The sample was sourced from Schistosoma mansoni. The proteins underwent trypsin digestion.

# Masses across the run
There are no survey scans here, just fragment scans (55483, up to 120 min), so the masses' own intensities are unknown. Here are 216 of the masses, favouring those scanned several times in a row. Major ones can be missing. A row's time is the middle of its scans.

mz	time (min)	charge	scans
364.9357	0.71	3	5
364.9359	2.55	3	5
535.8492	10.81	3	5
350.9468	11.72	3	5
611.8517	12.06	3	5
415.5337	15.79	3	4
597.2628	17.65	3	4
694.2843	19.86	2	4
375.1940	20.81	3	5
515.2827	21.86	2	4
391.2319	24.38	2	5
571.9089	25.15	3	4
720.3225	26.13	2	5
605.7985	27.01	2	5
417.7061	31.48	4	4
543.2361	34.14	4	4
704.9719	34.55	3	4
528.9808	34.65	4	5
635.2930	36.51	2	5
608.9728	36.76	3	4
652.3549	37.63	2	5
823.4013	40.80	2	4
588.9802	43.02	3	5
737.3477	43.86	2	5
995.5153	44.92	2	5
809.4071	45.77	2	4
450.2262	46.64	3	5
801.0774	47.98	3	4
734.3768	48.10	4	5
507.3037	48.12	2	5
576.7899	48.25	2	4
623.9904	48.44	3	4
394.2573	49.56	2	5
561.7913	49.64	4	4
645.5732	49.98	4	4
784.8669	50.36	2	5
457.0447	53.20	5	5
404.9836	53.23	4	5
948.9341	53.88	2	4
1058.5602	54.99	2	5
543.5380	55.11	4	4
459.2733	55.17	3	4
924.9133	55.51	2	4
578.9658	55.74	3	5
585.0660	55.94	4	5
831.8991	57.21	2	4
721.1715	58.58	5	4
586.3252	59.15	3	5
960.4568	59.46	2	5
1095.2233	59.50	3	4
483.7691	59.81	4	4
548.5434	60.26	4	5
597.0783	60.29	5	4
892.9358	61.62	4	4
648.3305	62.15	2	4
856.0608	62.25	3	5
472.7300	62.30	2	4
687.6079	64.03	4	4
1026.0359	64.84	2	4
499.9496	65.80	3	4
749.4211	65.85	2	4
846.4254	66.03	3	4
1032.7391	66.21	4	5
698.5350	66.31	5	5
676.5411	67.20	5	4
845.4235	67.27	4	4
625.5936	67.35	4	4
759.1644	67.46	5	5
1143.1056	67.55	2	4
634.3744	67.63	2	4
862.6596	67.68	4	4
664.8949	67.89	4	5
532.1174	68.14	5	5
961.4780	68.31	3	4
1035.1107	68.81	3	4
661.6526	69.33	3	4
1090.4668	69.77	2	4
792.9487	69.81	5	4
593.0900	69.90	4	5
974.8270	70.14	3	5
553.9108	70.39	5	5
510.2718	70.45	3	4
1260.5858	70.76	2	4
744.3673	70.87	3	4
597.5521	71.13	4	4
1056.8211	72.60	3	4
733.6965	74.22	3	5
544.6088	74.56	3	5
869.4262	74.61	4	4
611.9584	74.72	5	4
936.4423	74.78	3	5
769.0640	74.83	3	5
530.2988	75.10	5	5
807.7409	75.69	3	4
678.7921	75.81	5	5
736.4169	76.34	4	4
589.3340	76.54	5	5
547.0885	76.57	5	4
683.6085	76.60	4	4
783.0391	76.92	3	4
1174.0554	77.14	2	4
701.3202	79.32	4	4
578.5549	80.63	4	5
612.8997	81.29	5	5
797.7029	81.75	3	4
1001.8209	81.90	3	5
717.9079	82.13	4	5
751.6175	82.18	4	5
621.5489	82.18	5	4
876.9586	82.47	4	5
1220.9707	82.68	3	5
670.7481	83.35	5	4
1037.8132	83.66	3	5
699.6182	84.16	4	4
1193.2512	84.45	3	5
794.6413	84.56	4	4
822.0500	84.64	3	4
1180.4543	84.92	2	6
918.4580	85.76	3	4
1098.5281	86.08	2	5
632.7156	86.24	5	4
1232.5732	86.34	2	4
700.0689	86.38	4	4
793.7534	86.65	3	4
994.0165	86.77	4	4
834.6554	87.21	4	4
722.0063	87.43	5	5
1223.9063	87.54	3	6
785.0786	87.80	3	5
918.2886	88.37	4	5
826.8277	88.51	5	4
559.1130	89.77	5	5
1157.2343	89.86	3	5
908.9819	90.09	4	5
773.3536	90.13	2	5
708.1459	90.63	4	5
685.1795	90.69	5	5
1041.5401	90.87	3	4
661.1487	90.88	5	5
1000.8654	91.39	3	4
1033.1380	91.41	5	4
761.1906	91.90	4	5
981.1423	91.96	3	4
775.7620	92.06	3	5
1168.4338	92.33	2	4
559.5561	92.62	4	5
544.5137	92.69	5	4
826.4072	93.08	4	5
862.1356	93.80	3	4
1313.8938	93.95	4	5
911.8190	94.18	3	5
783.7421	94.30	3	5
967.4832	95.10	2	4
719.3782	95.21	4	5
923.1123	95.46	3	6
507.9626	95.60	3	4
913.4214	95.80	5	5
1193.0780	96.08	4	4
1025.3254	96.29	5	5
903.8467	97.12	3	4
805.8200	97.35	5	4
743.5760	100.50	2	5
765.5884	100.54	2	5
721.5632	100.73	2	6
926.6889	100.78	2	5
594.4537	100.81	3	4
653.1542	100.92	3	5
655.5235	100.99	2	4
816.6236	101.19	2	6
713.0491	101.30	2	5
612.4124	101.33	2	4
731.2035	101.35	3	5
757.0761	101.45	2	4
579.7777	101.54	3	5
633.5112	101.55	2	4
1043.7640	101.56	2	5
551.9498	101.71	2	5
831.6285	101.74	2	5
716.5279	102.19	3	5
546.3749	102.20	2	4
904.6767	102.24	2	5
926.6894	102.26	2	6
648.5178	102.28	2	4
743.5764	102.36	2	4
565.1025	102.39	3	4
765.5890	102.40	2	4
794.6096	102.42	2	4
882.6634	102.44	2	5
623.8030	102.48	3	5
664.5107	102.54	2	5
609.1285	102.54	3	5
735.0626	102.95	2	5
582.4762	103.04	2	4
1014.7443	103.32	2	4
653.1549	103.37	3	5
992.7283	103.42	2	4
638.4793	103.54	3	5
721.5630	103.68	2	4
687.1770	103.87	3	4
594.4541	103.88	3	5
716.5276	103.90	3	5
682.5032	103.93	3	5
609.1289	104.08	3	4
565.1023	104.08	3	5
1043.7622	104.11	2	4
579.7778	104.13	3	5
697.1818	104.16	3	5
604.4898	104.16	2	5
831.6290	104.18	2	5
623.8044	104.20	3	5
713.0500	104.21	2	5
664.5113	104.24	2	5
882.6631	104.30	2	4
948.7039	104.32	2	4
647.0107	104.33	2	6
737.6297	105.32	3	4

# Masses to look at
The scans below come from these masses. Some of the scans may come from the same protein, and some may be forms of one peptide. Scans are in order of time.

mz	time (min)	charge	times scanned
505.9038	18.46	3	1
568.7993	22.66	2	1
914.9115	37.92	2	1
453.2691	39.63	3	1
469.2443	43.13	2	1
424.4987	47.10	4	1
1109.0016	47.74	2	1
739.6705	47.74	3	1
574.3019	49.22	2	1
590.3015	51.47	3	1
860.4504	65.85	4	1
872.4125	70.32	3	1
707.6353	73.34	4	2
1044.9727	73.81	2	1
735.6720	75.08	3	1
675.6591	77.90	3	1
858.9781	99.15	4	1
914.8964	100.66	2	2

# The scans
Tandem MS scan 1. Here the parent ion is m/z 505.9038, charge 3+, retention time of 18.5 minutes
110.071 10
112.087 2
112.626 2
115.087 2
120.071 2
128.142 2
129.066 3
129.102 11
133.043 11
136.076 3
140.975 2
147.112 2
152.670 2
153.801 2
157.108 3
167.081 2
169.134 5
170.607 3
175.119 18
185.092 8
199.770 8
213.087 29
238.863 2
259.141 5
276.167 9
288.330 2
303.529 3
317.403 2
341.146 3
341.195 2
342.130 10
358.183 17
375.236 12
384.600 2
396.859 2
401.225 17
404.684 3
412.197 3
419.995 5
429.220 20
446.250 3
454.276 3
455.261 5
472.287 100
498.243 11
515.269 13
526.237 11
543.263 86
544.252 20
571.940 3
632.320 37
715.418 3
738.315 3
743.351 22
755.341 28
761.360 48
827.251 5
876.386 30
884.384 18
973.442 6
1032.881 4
Interpreted peaks: {"y1": 175.119, "y2": 276.167, "y3": 375.236, "y4": 472.287, "y5": 632.320, "y6": 761.360, "y7": 876.386, "y8": 973.442, "y9^2+": 544.252, "b3": 358.183, "b4": 429.220, "b5": 543.263, "b7": 755.341, "b8": 884.384, "y1-H2O": 157.108, "y2-NH3": 259.141, "y4-H2O": 454.276, "y4-NH3": 455.261, "y6-H2O": 743.351, "b4-NH3": 412.197, "b5-NH3": 526.237, "b7-NH3": 738.315, "a4": 401.225, "a5": 515.269, "internal PD-CO": 185.092, "internal PD": 213.087, "internal PDE": 342.130, "imm R-NH3": 112.087, "imm C(cam)": 133.043}
Best match: RSNANPDEC(cam)PVTR (prob. 0.99)
Protein: Mucin-5AC-like (G4VSD6)

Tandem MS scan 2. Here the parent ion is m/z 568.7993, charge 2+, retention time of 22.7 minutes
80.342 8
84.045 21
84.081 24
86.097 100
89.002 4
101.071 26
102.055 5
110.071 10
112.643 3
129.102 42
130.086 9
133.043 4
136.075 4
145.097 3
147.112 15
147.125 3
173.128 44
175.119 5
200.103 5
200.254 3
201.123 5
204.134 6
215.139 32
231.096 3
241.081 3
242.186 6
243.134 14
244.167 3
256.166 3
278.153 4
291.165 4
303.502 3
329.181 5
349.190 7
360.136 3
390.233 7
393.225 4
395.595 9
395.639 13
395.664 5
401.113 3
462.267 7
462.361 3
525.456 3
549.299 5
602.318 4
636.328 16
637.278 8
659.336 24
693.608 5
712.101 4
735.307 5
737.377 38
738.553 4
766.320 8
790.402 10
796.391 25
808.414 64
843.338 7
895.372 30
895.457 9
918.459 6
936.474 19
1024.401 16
Interpreted peaks: {"y1": 175.119, "y4": 462.267, "y5": 549.299, "y6": 636.328, "y7": 737.377, "y8": 808.414, "y9": 936.474, "b2": 201.123, "b3": 329.181, "y8-H2O": 790.402, "y9-H2O": 918.459, "a2": 173.128, "internal QA": 200.103, "imm Q-NH3": 84.045, "imm L/I": 86.097, "imm Q": 101.071}
Best match: SLQATSSTVSR (prob. 0.99)
Protein: Kh-domain rna binding protein-related (A0A3Q0KSY4)
Apparently also in the isolation window: LKVHGPDVSGK (2+, m/z 568.83): y1 147.112, y2 204.134, b2 242.186, y3 291.165, y4 390.233, y6 602.318, y7 659.336, y8 796.391, y9 895.457

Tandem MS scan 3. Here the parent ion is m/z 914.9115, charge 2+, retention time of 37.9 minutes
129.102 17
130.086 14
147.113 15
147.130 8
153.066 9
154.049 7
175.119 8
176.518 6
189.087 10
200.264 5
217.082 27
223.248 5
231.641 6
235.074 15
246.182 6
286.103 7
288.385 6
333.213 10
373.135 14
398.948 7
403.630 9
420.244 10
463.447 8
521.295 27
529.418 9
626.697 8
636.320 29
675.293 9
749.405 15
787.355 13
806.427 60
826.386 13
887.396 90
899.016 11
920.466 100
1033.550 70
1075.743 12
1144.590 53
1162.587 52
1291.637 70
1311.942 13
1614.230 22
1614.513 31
Interpreted peaks: {"y1": 147.113, "y2": 246.182, "y3": 333.213, "y4": 420.244, "y5": 521.295, "y6": 636.320, "y7": 749.405, "y8": 806.427, "y9": 920.466, "y10": 1033.550, "y11": 1162.587, "y12": 1291.637, "b2": 217.082, "y1-H2O": 129.102, "y1-NH3": 130.086, "y11-H2O": 1144.590, "b3-H2O": 286.103, "b4-H2O": 373.135, "a2": 189.087, "internal SM(ox)": 235.074}
Best match: SESSM(ox)EELNGIDTSSVK (prob. 0.99)
Protein: Mucin-5AC-like (G4VSD6)

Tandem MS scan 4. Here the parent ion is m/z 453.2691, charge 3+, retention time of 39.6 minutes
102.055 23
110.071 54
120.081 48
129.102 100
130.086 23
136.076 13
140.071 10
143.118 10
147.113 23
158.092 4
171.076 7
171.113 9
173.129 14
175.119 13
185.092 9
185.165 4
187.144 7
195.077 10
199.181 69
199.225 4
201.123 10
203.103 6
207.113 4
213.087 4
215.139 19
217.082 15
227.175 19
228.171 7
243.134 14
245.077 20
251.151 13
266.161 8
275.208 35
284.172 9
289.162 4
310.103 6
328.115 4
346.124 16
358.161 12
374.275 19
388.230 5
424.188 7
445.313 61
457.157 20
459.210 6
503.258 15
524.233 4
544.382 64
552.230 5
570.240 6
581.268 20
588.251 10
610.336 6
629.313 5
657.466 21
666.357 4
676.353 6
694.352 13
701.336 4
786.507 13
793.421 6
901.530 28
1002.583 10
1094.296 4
Interpreted peaks: {"y1": 147.113, "y2": 275.208, "y3": 374.275, "y4": 445.313, "y5": 544.382, "y6": 657.466, "y7": 786.507, "y8": 901.530, "y9": 1002.583, "b2": 227.175, "b6": 701.336, "y1-H2O": 129.102, "y1-NH3": 130.086, "a2": 199.181, "internal ETD-H2O": 328.115, "internal ETD": 346.124, "internal DEI": 358.161, "internal LETD": 459.210, "imm E": 102.055}
Best match: LLETDEIVAVKK (prob. 0.99)
Protein: Putative glycogen synthase kinase 3-related (Gsk3) (G4V7H6)

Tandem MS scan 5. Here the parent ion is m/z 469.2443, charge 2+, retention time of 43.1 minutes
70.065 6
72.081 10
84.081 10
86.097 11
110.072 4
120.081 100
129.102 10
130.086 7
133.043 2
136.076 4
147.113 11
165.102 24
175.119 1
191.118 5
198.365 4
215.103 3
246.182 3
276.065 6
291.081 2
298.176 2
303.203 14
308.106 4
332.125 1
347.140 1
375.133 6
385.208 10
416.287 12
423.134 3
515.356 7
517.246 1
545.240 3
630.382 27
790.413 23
Interpreted peaks: {"y1": 147.113, "y2": 246.182, "y3": 303.203, "y4": 416.287, "y5": 515.356, "y6": 630.382, "y7": 790.413, "b2": 308.106, "b3": 423.134, "y1-H2O": 129.102, "y1-NH3": 130.086, "internal DV": 215.103, "internal C(cam)D": 276.065, "internal C(cam)DV": 375.133, "internal DVLG": 385.208, "imm V": 72.081, "imm K-NH3": 84.081, "imm L/I": 86.097, "imm F": 120.081, "imm C(cam)": 133.043}
Best match: FC(cam)DVLGVK (prob. 0.99)
Protein: Tegumental antigen (SmTAL11, G4VA28)

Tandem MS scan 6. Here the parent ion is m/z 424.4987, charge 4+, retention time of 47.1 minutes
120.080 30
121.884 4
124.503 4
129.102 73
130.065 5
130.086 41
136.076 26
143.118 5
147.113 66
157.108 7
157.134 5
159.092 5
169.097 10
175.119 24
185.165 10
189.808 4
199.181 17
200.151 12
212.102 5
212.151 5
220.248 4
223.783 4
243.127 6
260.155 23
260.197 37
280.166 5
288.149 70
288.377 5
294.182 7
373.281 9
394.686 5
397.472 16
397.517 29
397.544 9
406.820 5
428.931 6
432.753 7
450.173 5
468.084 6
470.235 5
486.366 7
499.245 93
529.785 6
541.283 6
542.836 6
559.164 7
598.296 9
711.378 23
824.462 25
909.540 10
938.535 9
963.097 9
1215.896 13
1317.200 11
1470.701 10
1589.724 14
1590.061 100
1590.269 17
Interpreted peaks: {"y1": 147.113, "y2": 260.197, "y3": 373.281, "y4": 486.366, "b2": 288.149, "b4": 499.245, "b9^2+": 541.283, "y1-H2O": 129.102, "y1-NH3": 130.086, "a2": 260.155, "internal TRPD": 470.235}
Best match: RMPNITRPDQLLIK (prob. 0.99)
Protein: Zinc binding dehydrogenase, putative (G4LZ82)

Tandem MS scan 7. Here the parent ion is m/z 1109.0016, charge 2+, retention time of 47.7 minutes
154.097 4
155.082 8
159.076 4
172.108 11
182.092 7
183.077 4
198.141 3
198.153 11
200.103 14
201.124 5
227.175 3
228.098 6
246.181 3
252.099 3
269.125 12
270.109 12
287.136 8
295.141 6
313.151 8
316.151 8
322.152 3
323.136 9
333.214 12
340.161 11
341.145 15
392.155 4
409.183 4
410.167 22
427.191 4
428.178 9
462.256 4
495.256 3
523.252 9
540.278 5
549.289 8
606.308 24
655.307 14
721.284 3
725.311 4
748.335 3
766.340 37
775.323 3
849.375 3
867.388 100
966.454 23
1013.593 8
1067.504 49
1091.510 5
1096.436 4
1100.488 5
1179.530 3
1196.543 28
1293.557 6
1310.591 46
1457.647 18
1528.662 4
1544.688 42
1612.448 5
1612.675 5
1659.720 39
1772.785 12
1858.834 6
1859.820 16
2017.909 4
Interpreted peaks: {"y2": 246.181, "y3": 333.214, "y4": 462.256, "y5": 549.289, "y6": 606.308, "y7": 766.340, "y8": 867.388, "y9": 966.454, "y10": 1067.504, "y11": 1196.543, "y12": 1310.591, "y13": 1457.647, "y14": 1544.688, "y15": 1659.720, "y16": 1772.785, "y17": 1859.820, "y19": 2017.909, "b2": 200.103, "b3": 287.136, "y7-H2O": 748.335, "y8-H2O": 849.375, "y11-NH3": 1179.530, "y12-NH3": 1293.557, "b2-H2O": 182.092, "b2-NH3": 183.077, "b3-H2O": 269.125, "b3-NH3": 270.109, "b4-H2O": 340.161, "b4-NH3": 341.145, "b5-H2O": 427.191, "b5-NH3": 428.178, "b6-H2O": 540.278, "b7-H2O": 655.307, "a2": 172.108, "p-NH3^2+": 1100.488, "internal AS": 159.076, "internal SL": 201.124, "internal SLD": 316.151}
Best match: QASASLDSFNETVTC(cam)GSESVK (prob. 0.99)
Protein: Mucin-5AC-like (G4VSD6)

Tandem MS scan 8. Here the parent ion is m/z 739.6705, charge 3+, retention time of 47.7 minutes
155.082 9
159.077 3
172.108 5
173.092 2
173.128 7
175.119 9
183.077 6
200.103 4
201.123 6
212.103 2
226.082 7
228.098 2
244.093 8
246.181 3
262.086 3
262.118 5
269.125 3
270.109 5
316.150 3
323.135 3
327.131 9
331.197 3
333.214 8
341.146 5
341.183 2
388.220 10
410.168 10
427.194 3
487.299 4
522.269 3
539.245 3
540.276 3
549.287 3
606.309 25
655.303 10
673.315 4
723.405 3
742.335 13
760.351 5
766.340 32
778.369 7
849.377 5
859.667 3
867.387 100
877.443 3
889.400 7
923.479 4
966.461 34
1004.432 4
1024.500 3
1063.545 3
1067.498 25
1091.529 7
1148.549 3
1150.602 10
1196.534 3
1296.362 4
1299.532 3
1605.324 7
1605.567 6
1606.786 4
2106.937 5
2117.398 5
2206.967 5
The same neutral mass as scan 7, in a different charge state and at about the same time. Shared peaks include scan 7's y2, y3, y5, y6, y7, y8, y9 and y10.
Interpreted peaks: {"y2": 246.181, "y3": 333.214, "y5": 549.287, "y6": 606.309, "y7": 766.340, "y8": 867.387, "y9": 966.461, "y10": 1067.498, "b2": 200.103, "b7": 673.315, "b8": 760.351, "y8-H2O": 849.377, "b2-NH3": 183.077, "b3-H2O": 269.125, "b3-NH3": 270.109, "b4-NH3": 341.146, "b5-H2O": 427.194, "b6-H2O": 540.276, "b7-H2O": 655.303, "b8-H2O": 742.335, "b9-H2O": 889.400, "b10-NH3": 1004.432, "a2": 172.108, "internal AS": 159.077, "internal SL-CO": 173.128, "internal SL": 201.123, "internal NE-H2O": 226.082, "internal NE": 244.093, "internal TC(cam)": 262.086, "internal FN": 262.118, "internal SLD": 316.150}
Best match: QASASLDSFNETVTC(cam)GSESVK (prob. 0.99)
Protein: Mucin-5AC-like (G4VSD6)

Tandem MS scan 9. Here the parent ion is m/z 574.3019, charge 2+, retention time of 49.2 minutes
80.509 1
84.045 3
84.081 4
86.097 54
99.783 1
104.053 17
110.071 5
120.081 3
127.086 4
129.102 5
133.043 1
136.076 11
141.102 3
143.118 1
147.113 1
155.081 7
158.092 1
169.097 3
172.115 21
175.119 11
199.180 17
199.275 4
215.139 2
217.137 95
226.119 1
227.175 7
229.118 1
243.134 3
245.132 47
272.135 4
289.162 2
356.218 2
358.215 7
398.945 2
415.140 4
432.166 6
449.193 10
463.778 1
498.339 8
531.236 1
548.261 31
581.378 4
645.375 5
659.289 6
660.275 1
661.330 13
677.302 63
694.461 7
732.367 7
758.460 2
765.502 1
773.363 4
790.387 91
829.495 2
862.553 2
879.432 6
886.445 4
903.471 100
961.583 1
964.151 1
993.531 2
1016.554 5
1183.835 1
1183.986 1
Interpreted peaks: {"y1": 175.119, "y2": 289.162, "y3": 449.193, "y4": 548.261, "y5": 677.302, "y6": 790.387, "y7": 903.471, "y8": 1016.554, "b2": 245.132, "b3": 358.215, "y1-NH3": 158.092, "y2-NH3": 272.135, "y3-NH3": 432.166, "y4-NH3": 531.236, "y5-H2O": 659.289, "y5-NH3": 660.275, "y6-NH3": 773.363, "y7-NH3": 886.445, "a2": 217.137, "internal II-CO": 199.180, "internal LE-CO": 215.139, "internal II": 227.175, "internal EV": 229.118, "internal LE": 243.134, "internal ILE": 356.218, "imm E-H2O": 84.045, "imm L/I": 86.097, "imm M": 104.053, "imm C(cam)": 133.043}
Best match: MIILEVC(cam)NR (prob. 0.99)
Protein: Arp2/3 complex 34 kDa subunit (G4VMP1)

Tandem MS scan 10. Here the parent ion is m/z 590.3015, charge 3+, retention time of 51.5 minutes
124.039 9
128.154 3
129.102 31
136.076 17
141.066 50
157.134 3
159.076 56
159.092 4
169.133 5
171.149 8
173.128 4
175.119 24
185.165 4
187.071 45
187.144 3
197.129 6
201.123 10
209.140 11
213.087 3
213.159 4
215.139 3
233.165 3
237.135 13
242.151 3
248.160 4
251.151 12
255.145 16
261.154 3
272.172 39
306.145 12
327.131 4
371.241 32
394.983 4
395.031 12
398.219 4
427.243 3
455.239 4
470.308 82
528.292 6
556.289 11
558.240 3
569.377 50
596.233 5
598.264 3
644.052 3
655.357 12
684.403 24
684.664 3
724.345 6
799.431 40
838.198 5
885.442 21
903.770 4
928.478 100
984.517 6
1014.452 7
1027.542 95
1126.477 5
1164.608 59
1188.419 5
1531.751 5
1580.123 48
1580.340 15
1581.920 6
Interpreted peaks: {"y1": 175.119, "y2": 272.172, "y3": 371.241, "y4": 470.308, "y5": 569.377, "y6": 684.403, "y7": 799.431, "y8": 928.478, "y9": 1027.542, "y10": 1164.608, "b2": 187.071, "y2-NH3": 255.145, "b4-H2O": 327.131, "b7-H2O": 724.345, "a2": 159.076, "internal VP-CO": 169.133, "internal VP": 197.129, "internal HV-CO": 209.140, "internal HV": 237.135, "internal IH": 251.151, "internal TGF": 306.145, "internal FIH": 398.219, "internal GFIH": 455.239}
Best match: GETGFIHVEDDVVVPR (prob. 0.99)
Protein: Putative flightless-I (A0A3Q0KS46)

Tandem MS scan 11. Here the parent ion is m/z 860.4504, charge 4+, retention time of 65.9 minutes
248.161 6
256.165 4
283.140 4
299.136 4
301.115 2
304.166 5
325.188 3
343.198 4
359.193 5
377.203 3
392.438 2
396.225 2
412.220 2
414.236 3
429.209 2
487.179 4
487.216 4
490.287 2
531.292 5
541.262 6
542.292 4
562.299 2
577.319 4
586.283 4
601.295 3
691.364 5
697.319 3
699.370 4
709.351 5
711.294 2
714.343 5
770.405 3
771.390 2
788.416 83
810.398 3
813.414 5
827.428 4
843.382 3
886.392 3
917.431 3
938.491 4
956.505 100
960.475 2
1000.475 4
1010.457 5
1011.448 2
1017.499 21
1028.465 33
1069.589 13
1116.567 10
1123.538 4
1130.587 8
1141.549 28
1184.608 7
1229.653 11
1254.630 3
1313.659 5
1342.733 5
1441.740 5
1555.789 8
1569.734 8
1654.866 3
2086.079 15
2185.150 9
Interpreted peaks: {"y2": 248.161, "y3": 377.203, "y4": 490.287, "y5": 577.319, "y6": 691.364, "y7": 788.416, "y9": 956.505, "y10": 1069.589, "y11": 1184.608, "y12": 1313.659, "y14": 1555.789, "y15": 1654.866, "y19": 2086.079, "y20": 2185.150, "b3": 256.165, "b4": 343.198, "b5": 414.236, "b6": 542.292, "b9": 843.382, "b11": 1028.465, "b12": 1141.549, "b13": 1254.630, "y3-H2O": 359.193, "y7-H2O": 770.405, "y7-NH3": 771.390, "y9-H2O": 938.491, "b4-H2O": 325.188, "b5-H2O": 396.225, "b11-H2O": 1010.457, "b12-H2O": 1123.538, "a11": 1000.475, "internal APN": 283.140, "internal PNS": 299.136, "internal DGQ": 301.115, "internal VGF": 304.166, "internal PNSL": 412.220, "internal NKED": 487.216, "internal PNSLE": 541.262}
Best match: AAISAQGEDGQLLVGFVQVNKEDLPAPNSLETK (prob. 0.98)
Protein: Mucin-5AC-like (G4VSD6)

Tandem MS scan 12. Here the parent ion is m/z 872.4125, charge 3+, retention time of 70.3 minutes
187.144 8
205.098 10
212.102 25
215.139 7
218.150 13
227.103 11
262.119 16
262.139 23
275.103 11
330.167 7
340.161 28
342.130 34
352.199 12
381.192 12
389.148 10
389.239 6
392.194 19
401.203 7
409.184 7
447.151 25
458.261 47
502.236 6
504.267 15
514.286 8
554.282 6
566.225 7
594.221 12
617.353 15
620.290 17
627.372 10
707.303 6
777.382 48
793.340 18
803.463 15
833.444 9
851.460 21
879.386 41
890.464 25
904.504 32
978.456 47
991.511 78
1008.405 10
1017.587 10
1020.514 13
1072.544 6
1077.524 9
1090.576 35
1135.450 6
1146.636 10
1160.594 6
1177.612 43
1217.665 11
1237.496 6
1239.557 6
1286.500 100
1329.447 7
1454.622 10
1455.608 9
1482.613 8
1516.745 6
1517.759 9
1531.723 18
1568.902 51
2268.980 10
Interpreted peaks: {"y3": 389.239, "y4": 504.267, "y5": 617.353, "y6": 777.382, "y7": 890.464, "y8": 991.511, "y9": 1090.576, "y10": 1177.612, "y13": 1516.745, "y10-NH3": 1160.594, "b2-H2O": 275.103, "b4-H2O": 447.151, "b5-H2O": 594.221, "b6-H2O": 707.303, "internal PNQ": 340.161, "internal C(cam)ID": 389.148, "internal LC(cam)ID": 502.236, "y13 13C": 1517.759}
Best match: EYGDFLSSAEPNQSVTLC(cam)IDLEK (prob. 0.90)
Protein: Arp2/3 complex 34 kDa subunit (G4VMP1)
Apparently also in the isolation window: TLHIIDTGIGM(ox)TEAELTSNLGTIAK (3+, m/z 872.46): b2 215.139, y2 218.150, b3 352.199, y8 803.463, b8 851.460, y9 904.504, y10 1017.587, y11 1146.636, y12 1217.665

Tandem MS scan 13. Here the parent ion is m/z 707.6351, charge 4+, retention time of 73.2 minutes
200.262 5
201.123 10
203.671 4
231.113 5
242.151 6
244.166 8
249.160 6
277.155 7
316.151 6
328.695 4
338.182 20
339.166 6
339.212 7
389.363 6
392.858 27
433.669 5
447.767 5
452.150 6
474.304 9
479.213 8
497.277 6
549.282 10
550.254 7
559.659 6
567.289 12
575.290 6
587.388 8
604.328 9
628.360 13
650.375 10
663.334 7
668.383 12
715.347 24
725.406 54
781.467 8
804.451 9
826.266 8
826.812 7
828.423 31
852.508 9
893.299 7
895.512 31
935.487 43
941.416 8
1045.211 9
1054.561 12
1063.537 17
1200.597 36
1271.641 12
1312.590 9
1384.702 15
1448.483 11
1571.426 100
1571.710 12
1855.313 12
Interpreted peaks: {"y5": 604.328, "y7": 804.451, "y8": 935.487, "y9": 1063.537, "y10": 1200.597, "y11": 1271.641, "b6": 668.383, "b7": 781.467, "b8": 852.508, "b10": 1054.561, "b6-H2O": 650.375, "internal SDI": 316.151, "internal SDIY": 479.213}
Best match: KRPANTLASDIYIIAHQMSITDQIK (prob. 0.90)
Protein: Tegumental antigen (SmTAL11, G4VA28)

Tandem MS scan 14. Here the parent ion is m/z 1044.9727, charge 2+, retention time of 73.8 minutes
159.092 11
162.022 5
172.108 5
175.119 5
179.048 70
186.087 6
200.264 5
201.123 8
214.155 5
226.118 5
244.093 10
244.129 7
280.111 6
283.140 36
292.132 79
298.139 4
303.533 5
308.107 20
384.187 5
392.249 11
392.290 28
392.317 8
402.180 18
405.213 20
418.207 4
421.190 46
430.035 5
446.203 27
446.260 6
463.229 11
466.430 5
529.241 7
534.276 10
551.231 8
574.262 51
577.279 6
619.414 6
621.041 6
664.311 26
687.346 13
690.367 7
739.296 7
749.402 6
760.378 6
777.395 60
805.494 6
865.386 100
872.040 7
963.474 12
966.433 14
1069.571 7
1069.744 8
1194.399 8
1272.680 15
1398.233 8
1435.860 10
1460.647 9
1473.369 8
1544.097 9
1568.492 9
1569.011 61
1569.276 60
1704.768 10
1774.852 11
Interpreted peaks: {"y1": 179.048, "y2": 292.132, "y7": 865.386, "y8": 966.433, "b2": 244.129, "b4": 551.231, "b5": 664.311, "b6": 777.395, "b7": 963.474, "y3-H2O": 402.180, "b2-H2O": 226.118, "a6": 749.402, "internal PGQ": 283.140, "internal TPGQ": 384.187, "internal YQL": 405.213, "internal C(cam)FL": 421.190, "internal PGQY": 446.203, "internal C(cam)FLI": 534.276, "internal PGQYQ": 574.262, "internal PGQYQL": 687.346, "imm W": 159.092}
Best match: DKC(cam)FLIWC(cam)TPGQYQLC(cam) (prob. 0.99)
Protein: Tegumental antigen (SmTAL11, G4VA28)

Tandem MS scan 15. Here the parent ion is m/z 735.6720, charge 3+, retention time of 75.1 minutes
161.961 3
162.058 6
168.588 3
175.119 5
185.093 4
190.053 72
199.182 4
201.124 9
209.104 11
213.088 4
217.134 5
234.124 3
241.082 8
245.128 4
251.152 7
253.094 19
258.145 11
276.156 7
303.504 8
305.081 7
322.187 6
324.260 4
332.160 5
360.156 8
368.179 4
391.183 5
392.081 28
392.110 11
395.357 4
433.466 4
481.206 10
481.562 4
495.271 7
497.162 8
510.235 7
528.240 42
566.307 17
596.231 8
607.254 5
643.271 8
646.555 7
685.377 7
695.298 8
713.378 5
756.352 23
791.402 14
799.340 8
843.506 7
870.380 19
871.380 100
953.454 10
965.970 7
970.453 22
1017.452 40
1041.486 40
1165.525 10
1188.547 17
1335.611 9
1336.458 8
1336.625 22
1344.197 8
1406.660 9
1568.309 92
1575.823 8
Interpreted peaks: {"y2": 276.156, "y3": 391.183, "y4": 528.240, "y5": 643.271, "y6": 756.352, "y7": 871.380, "y8": 970.453, "y9": 1041.486, "y10": 1188.547, "y11": 1335.611, "y12": 1406.660, "b1": 190.053, "b2": 305.081, "b6": 799.340, "b7": 870.380, "b8": 1017.452, "y2-H2O": 258.145, "y4-H2O": 510.235, "b2-CH4SO": 241.082, "b8-CH4SO": 953.454, "a1": 162.058, "internal DP-CO": 185.093, "internal HA": 209.104, "internal DP": 213.088, "internal PF-CO": 217.134, "internal PF": 245.128, "internal LH": 251.152, "internal DH": 253.094, "internal LHA": 322.187, "internal DPF": 360.156, "internal DLDH": 481.206, "internal PFLH": 495.271, "internal DHDE": 497.162, "internal PFLHA": 566.307, "internal PFLHAF": 713.378}
Best match: (ac)-M(ox)DPFLHAFFAVDLDHDEK (prob. 0.99)
Protein: Tegumental antigen (SmTAL11, G4VA28)

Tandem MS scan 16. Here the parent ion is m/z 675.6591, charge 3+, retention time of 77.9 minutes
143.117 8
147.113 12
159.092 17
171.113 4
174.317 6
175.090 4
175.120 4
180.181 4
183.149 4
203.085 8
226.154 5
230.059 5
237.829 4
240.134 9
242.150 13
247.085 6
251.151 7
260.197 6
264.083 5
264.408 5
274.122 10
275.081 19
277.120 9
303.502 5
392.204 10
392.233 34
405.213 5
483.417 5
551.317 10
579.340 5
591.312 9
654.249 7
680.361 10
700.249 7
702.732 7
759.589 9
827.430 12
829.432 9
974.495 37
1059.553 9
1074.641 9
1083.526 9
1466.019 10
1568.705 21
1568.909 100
Interpreted peaks: {"y1": 147.113, "y2": 260.197, "y4": 551.317, "y5": 680.361, "y6": 827.430, "y7": 974.495, "b2": 275.081, "y6-H2O^2+": 405.213, "a2": 247.085, "internal AAV": 242.150, "internal MAA": 274.122}
Best match: NC(cam)MAAVFEKFFEYQIK (prob. 0.90)
Protein: Arp2/3 complex 34 kDa subunit (G4VMP1)

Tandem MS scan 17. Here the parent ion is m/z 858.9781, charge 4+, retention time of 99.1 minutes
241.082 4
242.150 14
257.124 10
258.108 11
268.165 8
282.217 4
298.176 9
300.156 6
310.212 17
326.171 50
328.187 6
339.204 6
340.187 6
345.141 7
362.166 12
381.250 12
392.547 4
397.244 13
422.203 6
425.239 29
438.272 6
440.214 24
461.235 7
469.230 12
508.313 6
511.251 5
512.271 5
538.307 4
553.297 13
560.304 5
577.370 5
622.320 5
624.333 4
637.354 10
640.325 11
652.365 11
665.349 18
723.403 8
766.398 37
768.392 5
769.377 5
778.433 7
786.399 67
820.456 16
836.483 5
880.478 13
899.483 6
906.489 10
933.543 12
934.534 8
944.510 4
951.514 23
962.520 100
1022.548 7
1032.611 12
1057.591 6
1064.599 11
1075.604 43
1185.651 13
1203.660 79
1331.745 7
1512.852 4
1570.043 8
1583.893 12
Interpreted peaks: {"y3": 362.166, "y4": 461.235, "y5": 560.304, "y7": 786.399, "y8": 899.483, "b3": 298.176, "b5": 508.313, "b6": 637.354, "b7": 766.398, "b9": 962.520, "b10": 1075.604, "b11": 1203.660, "b15": 1583.893, "y2-H2O": 257.124, "y2-NH3": 258.108, "y3-NH3": 345.141, "y7-H2O": 768.392, "y7-NH3": 769.377, "b9-H2O": 944.510, "b10-H2O": 1057.591, "b11-H2O": 1185.651, "internal IQ": 242.150, "internal VAP": 268.165, "internal LDA": 300.156, "internal VPI": 310.212, "internal EPV": 326.171, "internal DIV": 328.187, "internal IQP": 339.204, "internal PIE": 340.187, "internal PLVA": 381.250, "internal PEVV": 425.239, "internal PVIQ": 438.272, "internal PVAGD": 440.214, "internal PIEE": 469.230, "internal PEVVS": 512.271, "internal PVAGDI": 553.297, "internal PLVAPV": 577.370, "internal PEVVSQ": 640.325, "internal PVPIEE": 665.349}
Best match: TPVPIEEPVIQPLVAPVAGDIVLDAIPEVVSQQ (prob. 0.90)
Protein: Mucin-5AC-like (G4VSD6)

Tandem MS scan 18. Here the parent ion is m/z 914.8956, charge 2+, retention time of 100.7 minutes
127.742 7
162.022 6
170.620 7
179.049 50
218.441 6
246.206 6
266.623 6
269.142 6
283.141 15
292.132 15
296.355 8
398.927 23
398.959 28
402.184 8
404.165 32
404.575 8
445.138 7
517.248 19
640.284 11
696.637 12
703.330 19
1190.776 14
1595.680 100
Interpreted peaks: {"y1": 179.049, "y2": 292.132, "b3": 404.165, "b4": 517.248, "b5": 703.330, "y3-H2O": 402.184, "internal PGQ": 283.141}
Best match: C(pyrocam)FLIWC(cam)TPGQYQLC(cam) (prob. 0.40)
Protein: Tegumental antigen (SmTAL11, G4VA28), if the peptide is right

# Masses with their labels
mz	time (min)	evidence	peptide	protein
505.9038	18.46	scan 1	RSNANPDEC(cam)PVTR	Mucin-5AC-like (G4VSD6)
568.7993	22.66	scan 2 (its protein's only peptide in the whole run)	SLQATSSTVSR	Kh-domain rna binding protein-related (A0A3Q0KSY4) (rests on one peptide)
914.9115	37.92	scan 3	SESSM(ox)EELNGIDTSSVK	Mucin-5AC-like (G4VSD6)
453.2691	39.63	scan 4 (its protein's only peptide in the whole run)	LLETDEIVAVKK	Putative glycogen synthase kinase 3-related (Gsk3) (G4V7H6) (rests on one peptide)
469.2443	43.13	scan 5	FC(cam)DVLGVK	SmTAL11
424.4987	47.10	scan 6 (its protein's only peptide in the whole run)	RMPNITRPDQLLIK	Zinc binding dehydrogenase, putative (G4LZ82) (rests on one peptide)
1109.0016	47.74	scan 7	QASASLDSFNETVTC(cam)GSESVK	Mucin-5AC-like (G4VSD6)
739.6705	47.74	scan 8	QASASLDSFNETVTC(cam)GSESVK	Mucin-5AC-like (G4VSD6)
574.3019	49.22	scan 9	MIILEVC(cam)NR	Arp2/3 complex 34 kDa subunit (G4VMP1)
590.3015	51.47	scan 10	GETGFIHVEDDVVVPR	Putative flightless-I (A0A3Q0KS46)
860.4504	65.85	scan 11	AAISAQGEDGQLLVGFVQVNKEDLPAPNSLETK	Mucin-5AC-like (G4VSD6)
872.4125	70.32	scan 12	EYGDFLSSAEPNQSVTLC(cam)IDLEK	Arp2/3 complex 34 kDa subunit (G4VMP1)
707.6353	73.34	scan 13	KRPANTLASDIYIIAHQMSITDQIK	SmTAL11
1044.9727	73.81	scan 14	DKC(cam)FLIWC(cam)TPGQYQLC(cam)	SmTAL11
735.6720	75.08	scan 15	(ac)-M(ox)DPFLHAFFAVDLDHDEK	SmTAL11
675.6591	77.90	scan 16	NC(cam)MAAVFEKFFEYQIK	Arp2/3 complex 34 kDa subunit (G4VMP1)
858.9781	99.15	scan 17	TPVPIEEPVIQPLVAPVAGDIVLDAIPEVVSQQ	Mucin-5AC-like (G4VSD6)
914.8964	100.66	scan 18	C(pyrocam)FLIWC(cam)TPGQYQLC(cam) (only a guess)	SmTAL11, if the peptide is right

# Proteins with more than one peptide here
- Scans 1, 3, 7, 8, 11 and 17: 5 peptides of Mucin-5AC-like (G4VSD6). These scans cover residues 4-16, 62-78, 155-208 and 250-282 of its 282 residues.
- Scans 5, 13, 14 and 15: 4 peptides of Tegumental antigen (SmTAL11, G4VA28). These scans cover residues 1-18, 58-65, 78-102 and 165-180 of its 180 residues. Scan 18 may belong here too.
- Scans 9, 12 and 16: 3 peptides of Arp2/3 complex 34 kDa subunit (G4VMP1). These scans cover residues 1-9, 79-101 and 119-134 of its 329 residues.